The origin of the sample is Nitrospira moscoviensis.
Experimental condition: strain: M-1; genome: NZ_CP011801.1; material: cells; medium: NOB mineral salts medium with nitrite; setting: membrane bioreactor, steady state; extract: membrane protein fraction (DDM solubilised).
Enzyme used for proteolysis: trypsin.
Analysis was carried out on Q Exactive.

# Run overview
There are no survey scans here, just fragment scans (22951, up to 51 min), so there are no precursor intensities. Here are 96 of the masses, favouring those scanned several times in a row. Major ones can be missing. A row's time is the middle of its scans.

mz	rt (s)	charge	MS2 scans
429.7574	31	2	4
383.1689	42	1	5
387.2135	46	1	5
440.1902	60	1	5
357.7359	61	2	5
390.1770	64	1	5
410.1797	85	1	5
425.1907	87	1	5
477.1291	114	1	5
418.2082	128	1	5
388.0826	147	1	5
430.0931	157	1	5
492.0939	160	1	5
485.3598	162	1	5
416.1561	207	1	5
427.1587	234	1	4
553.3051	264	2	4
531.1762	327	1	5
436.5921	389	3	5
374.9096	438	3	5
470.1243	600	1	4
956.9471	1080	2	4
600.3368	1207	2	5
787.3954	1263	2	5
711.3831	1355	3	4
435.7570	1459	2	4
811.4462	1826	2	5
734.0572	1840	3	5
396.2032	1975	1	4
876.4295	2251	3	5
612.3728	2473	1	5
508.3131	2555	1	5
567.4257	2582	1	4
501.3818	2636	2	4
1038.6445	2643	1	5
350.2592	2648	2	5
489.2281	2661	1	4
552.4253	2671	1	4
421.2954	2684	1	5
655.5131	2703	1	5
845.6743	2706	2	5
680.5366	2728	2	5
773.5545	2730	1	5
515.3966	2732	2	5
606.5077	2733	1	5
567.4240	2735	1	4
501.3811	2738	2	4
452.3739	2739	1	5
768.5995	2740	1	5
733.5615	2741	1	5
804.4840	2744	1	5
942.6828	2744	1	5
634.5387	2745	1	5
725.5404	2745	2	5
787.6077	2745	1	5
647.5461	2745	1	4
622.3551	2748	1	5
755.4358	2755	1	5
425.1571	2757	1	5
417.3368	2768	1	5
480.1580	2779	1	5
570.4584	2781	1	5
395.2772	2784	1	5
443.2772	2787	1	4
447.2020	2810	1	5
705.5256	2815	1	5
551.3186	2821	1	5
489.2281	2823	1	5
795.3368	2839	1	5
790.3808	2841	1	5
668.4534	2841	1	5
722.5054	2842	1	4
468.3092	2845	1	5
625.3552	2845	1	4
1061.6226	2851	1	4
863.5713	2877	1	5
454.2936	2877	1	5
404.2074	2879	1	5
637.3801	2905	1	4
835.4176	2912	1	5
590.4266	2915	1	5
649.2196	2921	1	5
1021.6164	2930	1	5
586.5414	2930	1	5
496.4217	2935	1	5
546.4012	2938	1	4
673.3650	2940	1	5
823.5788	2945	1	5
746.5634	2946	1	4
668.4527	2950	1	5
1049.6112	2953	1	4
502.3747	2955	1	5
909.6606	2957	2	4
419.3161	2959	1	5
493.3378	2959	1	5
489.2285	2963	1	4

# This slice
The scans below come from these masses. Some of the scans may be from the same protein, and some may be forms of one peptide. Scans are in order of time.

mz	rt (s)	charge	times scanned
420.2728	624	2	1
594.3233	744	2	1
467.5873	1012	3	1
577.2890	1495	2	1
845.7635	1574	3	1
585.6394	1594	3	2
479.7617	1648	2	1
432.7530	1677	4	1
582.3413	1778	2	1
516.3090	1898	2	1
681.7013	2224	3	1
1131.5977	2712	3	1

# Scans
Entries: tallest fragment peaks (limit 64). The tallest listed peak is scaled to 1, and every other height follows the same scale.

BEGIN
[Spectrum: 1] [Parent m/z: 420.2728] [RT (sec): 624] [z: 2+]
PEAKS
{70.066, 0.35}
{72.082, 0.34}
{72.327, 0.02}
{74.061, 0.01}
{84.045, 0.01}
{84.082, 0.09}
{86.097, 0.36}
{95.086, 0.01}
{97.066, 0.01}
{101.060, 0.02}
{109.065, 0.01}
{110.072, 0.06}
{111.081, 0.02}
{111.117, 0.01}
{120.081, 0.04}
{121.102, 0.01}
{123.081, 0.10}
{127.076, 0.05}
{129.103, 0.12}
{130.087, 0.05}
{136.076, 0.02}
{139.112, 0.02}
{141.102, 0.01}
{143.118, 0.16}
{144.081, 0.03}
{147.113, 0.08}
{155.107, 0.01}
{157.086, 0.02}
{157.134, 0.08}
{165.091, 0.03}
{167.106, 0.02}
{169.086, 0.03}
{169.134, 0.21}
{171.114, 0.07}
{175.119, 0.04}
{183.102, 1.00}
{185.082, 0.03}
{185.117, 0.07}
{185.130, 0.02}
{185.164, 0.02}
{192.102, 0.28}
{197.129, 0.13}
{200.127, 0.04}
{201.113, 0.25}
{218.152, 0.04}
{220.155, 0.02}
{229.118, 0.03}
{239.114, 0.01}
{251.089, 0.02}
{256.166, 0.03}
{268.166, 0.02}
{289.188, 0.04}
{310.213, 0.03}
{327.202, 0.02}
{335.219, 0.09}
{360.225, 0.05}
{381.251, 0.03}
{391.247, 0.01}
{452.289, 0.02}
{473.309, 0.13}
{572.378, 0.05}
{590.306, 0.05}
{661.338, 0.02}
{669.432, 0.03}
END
Candidate: VAPVIAAAK (very strong)
Annotated peaks:
ion	m/z
Imm-P	70.07
Imm-V	72.08
Imm-K-NH3	84.08
Imm-L/I	86.10
y1-H2O	129.10
y1-NH3	130.09
a2	143.12
y1	147.11
b2	171.11
y2	218.15
internal IAA	256.17
b3	268.17
y3	289.19
internal PVI	310.21
internal IAAA	327.20
y7++	335.22
y4	360.23
internal APVI	381.25
internal PVIAA	452.29
y5	473.31
y6	572.38
y7	669.43

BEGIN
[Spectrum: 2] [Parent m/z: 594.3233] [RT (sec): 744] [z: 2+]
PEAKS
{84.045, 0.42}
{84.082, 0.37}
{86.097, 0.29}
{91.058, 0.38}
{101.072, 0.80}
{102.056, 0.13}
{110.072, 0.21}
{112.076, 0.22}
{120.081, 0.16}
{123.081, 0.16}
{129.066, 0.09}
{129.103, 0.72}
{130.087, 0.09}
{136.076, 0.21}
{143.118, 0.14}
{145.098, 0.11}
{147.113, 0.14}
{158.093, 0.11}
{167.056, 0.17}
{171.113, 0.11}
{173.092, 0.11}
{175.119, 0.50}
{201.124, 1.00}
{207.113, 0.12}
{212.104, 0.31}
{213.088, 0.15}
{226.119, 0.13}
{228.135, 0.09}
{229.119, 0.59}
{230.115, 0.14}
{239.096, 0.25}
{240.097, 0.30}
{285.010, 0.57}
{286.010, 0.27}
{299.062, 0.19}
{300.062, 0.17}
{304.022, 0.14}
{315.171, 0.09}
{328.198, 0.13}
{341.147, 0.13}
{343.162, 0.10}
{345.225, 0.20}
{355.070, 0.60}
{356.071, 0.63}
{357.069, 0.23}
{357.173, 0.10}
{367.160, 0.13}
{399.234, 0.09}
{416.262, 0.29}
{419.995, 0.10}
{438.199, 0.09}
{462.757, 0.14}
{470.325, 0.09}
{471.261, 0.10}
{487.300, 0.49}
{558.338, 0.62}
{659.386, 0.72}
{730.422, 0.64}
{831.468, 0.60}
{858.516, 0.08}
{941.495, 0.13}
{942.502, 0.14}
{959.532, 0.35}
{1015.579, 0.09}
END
Candidate: VEQTATAAAGLR (very strong)
Annotated peaks:
ion	m/z
Imm-E-H2O	84.05
Imm-L/I	86.10
Imm-Q	101.07
Imm-E	102.06
internal AG	129.07
internal GL-CO	143.12
internal TA-CO	145.10
y1-NH3	158.09
internal GL	171.11
internal TA	173.09
y1	175.12
a2	201.12
internal QT-H2O	212.10
b2	229.12
internal QT	230.12
y3-NH3	328.20
y3	345.23
b3	357.17
y4-NH3	399.23
y4	416.26
y10-H2O++	471.26
y5	487.30
y6	558.34
y7	659.39
y8	730.42
y9	831.47
y10-NH3	942.50
y10	959.53

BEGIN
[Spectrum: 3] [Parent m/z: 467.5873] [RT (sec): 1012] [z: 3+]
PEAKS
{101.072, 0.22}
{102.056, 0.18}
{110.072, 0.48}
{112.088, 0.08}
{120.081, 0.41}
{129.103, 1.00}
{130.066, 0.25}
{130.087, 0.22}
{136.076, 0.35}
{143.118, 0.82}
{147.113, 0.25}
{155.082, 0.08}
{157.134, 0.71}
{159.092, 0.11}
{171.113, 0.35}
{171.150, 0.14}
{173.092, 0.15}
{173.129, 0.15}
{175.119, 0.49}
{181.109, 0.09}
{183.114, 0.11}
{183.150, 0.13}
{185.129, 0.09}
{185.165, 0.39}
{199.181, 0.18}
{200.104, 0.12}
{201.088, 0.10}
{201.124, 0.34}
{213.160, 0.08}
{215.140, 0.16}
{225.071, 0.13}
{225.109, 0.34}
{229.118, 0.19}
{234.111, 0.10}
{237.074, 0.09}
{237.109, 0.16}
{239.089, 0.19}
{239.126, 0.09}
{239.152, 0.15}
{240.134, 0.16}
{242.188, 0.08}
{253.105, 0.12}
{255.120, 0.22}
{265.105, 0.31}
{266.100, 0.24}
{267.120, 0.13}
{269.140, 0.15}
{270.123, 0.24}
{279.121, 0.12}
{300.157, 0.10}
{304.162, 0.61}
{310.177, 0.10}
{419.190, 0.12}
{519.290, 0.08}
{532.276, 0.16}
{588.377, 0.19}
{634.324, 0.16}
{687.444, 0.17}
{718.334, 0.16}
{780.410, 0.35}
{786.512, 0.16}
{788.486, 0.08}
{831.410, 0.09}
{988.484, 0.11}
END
Candidate: AIQKELGELDER (very strong)
Annotated peaks:
ion	m/z
Imm-Q	101.07
Imm-E	102.06
Imm-R-NH3	112.09
a2	157.13
y1	175.12
b2	185.13
y2	304.16
y3	419.19
y4	532.28
y6	718.33

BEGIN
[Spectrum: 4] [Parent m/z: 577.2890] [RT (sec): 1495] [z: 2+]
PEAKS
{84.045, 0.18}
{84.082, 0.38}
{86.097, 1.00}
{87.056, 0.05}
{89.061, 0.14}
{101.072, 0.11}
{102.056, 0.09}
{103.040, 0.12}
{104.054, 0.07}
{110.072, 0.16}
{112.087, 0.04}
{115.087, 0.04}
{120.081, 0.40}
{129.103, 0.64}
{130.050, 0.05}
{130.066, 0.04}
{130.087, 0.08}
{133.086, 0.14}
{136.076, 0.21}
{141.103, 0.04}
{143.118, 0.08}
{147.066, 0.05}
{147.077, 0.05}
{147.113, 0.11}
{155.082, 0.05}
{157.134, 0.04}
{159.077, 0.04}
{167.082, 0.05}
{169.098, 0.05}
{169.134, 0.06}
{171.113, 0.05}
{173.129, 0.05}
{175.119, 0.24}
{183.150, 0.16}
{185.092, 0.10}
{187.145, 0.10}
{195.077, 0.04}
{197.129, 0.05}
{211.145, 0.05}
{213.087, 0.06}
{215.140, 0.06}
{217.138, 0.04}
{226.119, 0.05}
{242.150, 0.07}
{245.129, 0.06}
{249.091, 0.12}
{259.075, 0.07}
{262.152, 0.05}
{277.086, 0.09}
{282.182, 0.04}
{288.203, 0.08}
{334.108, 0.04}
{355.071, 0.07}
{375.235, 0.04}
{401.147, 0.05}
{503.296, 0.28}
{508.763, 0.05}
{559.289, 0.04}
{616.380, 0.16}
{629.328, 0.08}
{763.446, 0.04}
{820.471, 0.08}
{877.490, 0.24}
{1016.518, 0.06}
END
Candidate: M[Oxidation]EGGFLGALSR (very strong)
Annotated peaks:
ion	m/z
Imm-E-H2O	84.05
Imm-L/I	86.10
Imm-E	102.06
Imm-M	104.05
Imm-R-NH3	112.09
Imm-F	120.08
internal LG-CO	143.12
internal LG	171.11
y1	175.12
b2-CH4SO	213.09
internal LGA	242.15
a2	249.09
b2-H2O	259.08
y2	262.15
b2	277.09
b3	334.11
y3	375.24
y5	503.30
y6	616.38
y7	763.45
y8	820.47
y9	877.49

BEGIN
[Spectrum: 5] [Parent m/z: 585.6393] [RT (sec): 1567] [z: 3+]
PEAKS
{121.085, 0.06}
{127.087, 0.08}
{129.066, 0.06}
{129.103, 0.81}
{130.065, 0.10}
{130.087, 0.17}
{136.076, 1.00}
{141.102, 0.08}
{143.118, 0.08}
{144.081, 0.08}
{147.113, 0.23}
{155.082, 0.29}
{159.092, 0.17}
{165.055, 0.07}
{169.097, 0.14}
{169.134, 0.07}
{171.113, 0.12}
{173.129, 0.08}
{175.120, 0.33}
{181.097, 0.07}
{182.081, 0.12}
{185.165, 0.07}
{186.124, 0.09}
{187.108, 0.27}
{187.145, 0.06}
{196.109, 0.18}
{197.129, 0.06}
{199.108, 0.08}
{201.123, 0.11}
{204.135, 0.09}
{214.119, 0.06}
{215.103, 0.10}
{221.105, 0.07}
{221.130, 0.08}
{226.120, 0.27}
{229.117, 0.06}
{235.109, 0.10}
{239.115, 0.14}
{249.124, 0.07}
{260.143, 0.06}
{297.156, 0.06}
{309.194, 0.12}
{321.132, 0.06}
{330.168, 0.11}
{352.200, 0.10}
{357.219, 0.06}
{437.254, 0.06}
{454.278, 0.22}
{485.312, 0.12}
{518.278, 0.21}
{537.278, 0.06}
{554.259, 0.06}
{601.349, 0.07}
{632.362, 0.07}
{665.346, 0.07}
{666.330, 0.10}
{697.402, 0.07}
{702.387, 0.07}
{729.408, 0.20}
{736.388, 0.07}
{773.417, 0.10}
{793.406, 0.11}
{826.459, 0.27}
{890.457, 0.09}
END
Candidate: MKSEILYPGAFPM[Oxidation]VR (very strong)
Annotated peaks:
ion	m/z
Imm-Y	136.08
y1	175.12
internal PGA	226.12
b2	260.14
internal SEI	330.17
y4-CH4SO	454.28
y4	518.28
y5-CH4SO	601.35
y5	665.35
b6	702.39
y7-CH4SO	729.41
y6	736.39
y7	793.41
y8-CH4SO	826.46
y8	890.46

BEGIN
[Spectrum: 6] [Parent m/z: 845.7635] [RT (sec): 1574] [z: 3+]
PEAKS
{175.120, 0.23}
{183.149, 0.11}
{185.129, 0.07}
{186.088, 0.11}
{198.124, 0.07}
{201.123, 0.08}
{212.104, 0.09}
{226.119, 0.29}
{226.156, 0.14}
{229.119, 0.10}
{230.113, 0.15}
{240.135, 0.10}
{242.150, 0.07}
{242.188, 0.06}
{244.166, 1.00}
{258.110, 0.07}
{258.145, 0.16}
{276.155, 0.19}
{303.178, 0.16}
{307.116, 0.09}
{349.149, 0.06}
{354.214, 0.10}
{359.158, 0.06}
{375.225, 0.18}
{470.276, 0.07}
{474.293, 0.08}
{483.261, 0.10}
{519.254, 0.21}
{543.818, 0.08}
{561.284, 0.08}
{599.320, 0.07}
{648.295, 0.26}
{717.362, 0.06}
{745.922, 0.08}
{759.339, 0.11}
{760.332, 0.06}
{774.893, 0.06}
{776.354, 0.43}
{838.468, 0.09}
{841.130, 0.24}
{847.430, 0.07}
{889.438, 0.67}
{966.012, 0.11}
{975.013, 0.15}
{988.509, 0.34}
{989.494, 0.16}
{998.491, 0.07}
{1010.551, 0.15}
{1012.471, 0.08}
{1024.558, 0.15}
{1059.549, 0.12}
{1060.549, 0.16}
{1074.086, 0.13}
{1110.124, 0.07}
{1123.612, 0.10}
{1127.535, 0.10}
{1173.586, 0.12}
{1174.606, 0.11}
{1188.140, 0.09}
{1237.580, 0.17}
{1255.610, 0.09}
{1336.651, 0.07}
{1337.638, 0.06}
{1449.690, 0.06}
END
Candidate: ALKQGTITQEEYNAVIQESEQR (very strong)
Annotated peaks:
ion	m/z
y1	175.12
b2	185.13
y2	303.18
internal YNA	349.15
internal TQE	359.16
y4	519.25
y5	648.30
y6	776.35
y7	889.44
y8	988.51
y9	1059.55
y9 iso1	1060.55
y10	1173.59
y11	1336.65

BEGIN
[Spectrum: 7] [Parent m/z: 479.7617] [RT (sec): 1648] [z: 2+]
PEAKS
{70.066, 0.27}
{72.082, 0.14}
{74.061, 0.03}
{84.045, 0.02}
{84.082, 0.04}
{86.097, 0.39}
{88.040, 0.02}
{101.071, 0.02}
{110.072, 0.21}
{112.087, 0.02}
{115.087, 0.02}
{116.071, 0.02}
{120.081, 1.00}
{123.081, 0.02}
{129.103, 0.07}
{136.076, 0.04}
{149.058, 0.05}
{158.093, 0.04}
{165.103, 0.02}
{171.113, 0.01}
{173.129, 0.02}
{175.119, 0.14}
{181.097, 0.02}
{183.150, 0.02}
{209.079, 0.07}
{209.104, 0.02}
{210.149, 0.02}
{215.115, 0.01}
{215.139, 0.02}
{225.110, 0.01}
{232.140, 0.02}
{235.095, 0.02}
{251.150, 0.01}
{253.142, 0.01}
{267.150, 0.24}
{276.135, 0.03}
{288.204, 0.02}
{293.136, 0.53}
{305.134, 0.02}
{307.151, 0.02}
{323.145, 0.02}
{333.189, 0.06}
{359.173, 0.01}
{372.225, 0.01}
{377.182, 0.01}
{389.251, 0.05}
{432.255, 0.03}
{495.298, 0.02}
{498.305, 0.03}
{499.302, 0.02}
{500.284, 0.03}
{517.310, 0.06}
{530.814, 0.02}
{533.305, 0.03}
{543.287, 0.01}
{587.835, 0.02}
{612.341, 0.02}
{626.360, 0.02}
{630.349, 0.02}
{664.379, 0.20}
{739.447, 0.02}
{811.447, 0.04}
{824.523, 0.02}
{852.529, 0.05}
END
Candidate: FFFQTLR (very strong)
Annotated peaks:
ion	m/z
Imm-T	74.06
Imm-Q-NH3	84.05
Imm-L/I	86.10
Imm-Q	101.07
Imm-R-NH3	112.09
Imm-F	120.08
y1-NH3	158.09
y1	175.12
internal TL	215.14
a2	267.15
internal FQ	276.14
y2	288.20
internal FQT-H2O	359.17
y3-NH3	372.23
internal FQT	377.18
y3	389.25
y4-H2O	499.30
y4-NH3	500.28
y4	517.31
y5	664.38
y6	811.45
Looks chimeric with: RLLDAGLLHANLPTVTGR/4 at m/z 480.03, with y2 232.14, y3 333.19, y4 432.26, b4 498.31, y5 533.31, b6 626.36, b7 739.45, b8 852.53

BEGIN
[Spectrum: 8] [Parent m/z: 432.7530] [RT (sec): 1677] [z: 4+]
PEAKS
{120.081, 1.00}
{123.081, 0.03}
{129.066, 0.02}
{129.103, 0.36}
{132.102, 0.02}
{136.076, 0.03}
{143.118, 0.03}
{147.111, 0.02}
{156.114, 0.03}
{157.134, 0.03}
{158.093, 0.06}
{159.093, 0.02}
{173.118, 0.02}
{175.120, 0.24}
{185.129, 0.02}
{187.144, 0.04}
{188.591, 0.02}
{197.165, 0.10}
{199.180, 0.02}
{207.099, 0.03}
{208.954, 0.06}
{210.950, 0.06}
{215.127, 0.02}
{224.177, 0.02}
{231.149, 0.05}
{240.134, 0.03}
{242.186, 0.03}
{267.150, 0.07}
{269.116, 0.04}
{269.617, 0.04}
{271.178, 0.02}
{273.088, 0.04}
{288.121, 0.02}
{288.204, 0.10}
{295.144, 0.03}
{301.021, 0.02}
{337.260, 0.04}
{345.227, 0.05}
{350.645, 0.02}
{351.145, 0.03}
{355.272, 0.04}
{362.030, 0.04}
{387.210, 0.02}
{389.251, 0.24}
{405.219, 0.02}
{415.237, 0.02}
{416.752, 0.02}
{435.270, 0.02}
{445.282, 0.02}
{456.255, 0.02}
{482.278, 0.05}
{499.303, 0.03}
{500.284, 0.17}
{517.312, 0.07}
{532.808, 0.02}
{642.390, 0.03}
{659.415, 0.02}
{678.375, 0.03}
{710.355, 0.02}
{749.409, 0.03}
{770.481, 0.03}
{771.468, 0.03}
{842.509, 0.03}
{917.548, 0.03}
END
Against scan 7, this peptide measures about 769.47 Da heavier. The peaks in common include scan 7's y1, y2, y3 and y4.
Candidate: KLLTGEKFFFQTLR (very strong)
Annotated peaks:
ion	m/z
Imm-F	120.08
y1-NH3	158.09
y1	175.12
b2-H2O	224.18
b2	242.19
internal FF-CO	267.15
y2-NH3	271.18
internal TGE	288.12
y2	288.20
internal FF	295.14
b3-H2O	337.26
b3	355.27
y3	389.25
y4-H2O	499.30
y4-NH3	500.28
y4	517.31
b9++	532.81
b6	642.39
b7	770.48
b8	917.55

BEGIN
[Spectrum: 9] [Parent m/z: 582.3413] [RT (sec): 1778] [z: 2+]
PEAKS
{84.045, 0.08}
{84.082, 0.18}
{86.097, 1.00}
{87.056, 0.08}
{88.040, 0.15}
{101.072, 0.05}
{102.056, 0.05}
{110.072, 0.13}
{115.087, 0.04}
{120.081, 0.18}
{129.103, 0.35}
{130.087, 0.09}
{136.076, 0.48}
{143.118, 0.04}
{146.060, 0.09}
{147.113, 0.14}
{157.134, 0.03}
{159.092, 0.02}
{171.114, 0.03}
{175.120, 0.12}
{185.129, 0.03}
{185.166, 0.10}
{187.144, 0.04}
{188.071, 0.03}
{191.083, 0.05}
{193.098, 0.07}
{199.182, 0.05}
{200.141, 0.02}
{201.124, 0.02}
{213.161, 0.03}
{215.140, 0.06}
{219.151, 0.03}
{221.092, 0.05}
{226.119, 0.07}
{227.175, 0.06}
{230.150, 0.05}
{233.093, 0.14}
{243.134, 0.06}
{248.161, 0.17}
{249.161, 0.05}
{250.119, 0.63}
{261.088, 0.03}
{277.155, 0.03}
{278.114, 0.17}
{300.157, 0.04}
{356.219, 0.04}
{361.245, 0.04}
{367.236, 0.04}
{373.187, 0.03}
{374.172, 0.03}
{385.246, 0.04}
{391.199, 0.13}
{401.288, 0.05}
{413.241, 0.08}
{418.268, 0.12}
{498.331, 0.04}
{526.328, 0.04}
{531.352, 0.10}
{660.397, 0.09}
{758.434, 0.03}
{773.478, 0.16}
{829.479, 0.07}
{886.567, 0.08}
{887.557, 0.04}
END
Candidate: NYLLELGITK (very strong)
Annotated peaks:
ion	m/z
Imm-E-H2O	84.05
Imm-K-NH3	84.08
Imm-L/I	86.10
a1	87.06
Imm-E	102.06
y1-H2O	129.10
y1-NH3	130.09
Imm-Y	136.08
internal LG-CO	143.12
y1	147.11
internal LG	171.11
internal IT-CO	187.14
internal LL-CO	199.18
internal IT	215.14
internal LL	227.18
y2-H2O	230.15
internal LE	243.13
y2	248.16
internal YL-CO	249.16
a2	250.12
b2-NH3	261.09
internal YL	277.16
b2	278.11
internal ELG	300.16
internal LLE	356.22
y3	361.25
b3-H2O	373.19
b3-NH3	374.17
internal LGIT	385.25
b3	391.20
internal LELG	413.24
y4	418.27
y5	531.35
y6	660.40
y7	773.48
y8	886.57

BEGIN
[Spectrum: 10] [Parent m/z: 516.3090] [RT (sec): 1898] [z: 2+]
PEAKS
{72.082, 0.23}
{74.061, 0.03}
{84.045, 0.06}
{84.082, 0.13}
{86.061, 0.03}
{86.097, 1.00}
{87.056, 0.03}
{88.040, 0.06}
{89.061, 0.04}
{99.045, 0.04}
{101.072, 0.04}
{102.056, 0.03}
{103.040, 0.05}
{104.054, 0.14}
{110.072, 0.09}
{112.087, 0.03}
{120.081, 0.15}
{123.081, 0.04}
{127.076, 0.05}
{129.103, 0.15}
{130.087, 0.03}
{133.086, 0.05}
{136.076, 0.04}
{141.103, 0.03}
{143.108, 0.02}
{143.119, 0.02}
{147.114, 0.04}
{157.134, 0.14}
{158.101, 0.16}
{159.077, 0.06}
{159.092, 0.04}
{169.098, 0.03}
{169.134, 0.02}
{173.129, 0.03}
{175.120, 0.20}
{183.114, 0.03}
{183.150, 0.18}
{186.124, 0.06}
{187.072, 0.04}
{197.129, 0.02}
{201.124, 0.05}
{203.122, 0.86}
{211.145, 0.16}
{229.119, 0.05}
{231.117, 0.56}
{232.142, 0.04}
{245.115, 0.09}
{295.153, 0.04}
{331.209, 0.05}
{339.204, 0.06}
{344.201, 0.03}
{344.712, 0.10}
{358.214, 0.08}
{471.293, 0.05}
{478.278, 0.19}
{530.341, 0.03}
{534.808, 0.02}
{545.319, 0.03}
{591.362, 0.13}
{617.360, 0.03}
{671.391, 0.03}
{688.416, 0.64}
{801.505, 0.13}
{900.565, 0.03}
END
Candidate: MVLPLFVGR (very strong)
Annotated peaks:
ion	m/z
Imm-V	72.08
Imm-L/I	86.10
Imm-M	104.05
Imm-R-NH3	112.09
Imm-F	120.08
y1	175.12
internal LP-CO	183.15
a2	203.12
internal LP	211.15
b2	231.12
y2	232.14
y3	331.21
b3	344.20
y6++	344.71
internal PLF	358.21
y4	478.28
y5	591.36
y6-NH3	671.39
y6	688.42
y7	801.51
y8	900.57

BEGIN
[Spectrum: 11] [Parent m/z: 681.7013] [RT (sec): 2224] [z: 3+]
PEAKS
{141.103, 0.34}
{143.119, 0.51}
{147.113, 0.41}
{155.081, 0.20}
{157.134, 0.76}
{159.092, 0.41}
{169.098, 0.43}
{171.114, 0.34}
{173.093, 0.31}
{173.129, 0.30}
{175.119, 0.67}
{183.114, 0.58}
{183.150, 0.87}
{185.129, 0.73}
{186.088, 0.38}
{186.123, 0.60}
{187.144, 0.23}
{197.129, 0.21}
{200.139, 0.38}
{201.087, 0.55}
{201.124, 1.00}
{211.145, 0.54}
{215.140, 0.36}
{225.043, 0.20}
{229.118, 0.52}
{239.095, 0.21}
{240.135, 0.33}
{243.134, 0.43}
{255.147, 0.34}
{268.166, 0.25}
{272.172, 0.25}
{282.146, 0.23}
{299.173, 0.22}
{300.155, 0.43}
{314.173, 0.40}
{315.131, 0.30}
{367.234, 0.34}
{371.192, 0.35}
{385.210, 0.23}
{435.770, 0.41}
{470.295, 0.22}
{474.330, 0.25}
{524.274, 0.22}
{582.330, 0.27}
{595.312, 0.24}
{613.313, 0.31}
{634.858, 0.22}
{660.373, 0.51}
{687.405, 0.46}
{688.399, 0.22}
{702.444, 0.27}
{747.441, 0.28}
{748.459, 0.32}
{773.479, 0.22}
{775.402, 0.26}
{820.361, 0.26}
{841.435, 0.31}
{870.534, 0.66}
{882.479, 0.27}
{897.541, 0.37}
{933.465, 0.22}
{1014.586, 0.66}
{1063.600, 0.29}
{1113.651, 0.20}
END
Candidate: AVEALIDGLLGNNWM[Oxidation]VRR (very weak)
Annotated peaks:
ion	m/z
a2	143.12
Imm-W	159.09
b2	171.11
y1	175.12
b3-H2O	282.15
b3	300.16
b4	371.19
b9	882.48

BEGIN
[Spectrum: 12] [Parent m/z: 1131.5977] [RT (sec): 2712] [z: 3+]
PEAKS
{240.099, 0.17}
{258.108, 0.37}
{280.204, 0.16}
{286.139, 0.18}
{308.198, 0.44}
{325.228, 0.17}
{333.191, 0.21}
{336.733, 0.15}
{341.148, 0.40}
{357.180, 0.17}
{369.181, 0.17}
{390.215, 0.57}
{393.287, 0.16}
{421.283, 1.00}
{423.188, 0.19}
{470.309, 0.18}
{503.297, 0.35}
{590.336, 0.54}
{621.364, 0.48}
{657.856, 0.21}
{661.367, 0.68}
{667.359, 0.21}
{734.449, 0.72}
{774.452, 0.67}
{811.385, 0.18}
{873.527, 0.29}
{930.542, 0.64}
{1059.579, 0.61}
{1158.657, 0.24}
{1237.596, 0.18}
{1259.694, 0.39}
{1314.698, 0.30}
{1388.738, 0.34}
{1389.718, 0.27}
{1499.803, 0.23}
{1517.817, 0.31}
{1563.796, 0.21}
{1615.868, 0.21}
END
Candidate: EAIPPLLPLLEDENTMVQETVEGVLASLGWK picked at isotope +1 (strong) or EAIPPLLPLLEDEN[Deamidated]TMVQETVEGVLASLGWK (very weak)
Annotated peaks for the first candidate:
ion	m/z
internal QE-H2O	240.10
internal QE	258.11
internal VEG	286.14
internal IPP	308.20
y2	333.19
y3	390.22
internal IPPL	421.28
y4	503.30
y5	590.34
b6	621.36
y6	661.37
b7	734.45
y7	774.45
y8	873.53
y9	930.54
y10	1059.58
y11	1158.66
y12	1259.69
y13	1388.74
y14-NH3	1499.80
y15	1615.87

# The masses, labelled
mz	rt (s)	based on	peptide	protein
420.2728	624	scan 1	VAPVIAAAK	pal
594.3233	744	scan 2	VEQTATAAAGLR	pal
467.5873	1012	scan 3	AIQKELGELDER	lon
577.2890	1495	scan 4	M[Oxidation]EGGFLGALSR	TIGR00266 family protein (A0A0K2GJ25)
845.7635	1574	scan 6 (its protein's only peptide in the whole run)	ALKQGTITQEEYNAVIQESEQR	Putative Anion-selective porin (A0A0K2GAI7) (rests on one peptide)
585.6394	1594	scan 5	MKSEILYPGAFPM[Oxidation]VR	TIGR00266 family protein (A0A0K2GJ25)
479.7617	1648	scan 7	FFFQTLR	TIGR00266 family protein (A0A0K2GJ25)
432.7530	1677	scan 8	KLLTGEKFFFQTLR	TIGR00266 family protein (A0A0K2GJ25)
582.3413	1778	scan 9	NYLLELGITK	pal
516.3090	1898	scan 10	MVLPLFVGR	lon
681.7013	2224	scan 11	AVEALIDGLLGNNWM[Oxidation]VRR (only a guess)	HEAT repeat domain-containing protein (A0A0K2GIV2), if the peptide is right
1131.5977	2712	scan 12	EAIPPLLPLLEDENTMVQETVEGVLASLGWK picked at isotope +1	HEAT repeat domain-containing protein (A0A0K2GIV2)

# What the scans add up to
- Scans 1, 2 and 9: 3 peptides of Peptidoglycan-associated lipoprotein (pal, A0A0K2GBE8). These scans cover residues 59-67, 82-93 and 155-164 of its 199 residues.
- Scans 3 and 10: 2 peptides of Lon protease (lon, A0A0K2GGH6). These scans cover residues 35-43 and 248-259 of its 835 residues.
- Scans 4, 5, 7 and 8: 4 peptides of TIGR00266 family protein (NITMOv2_4561, A0A0K2GJ25). These scans cover residues 1-15 and 44-68 of its 227 residues.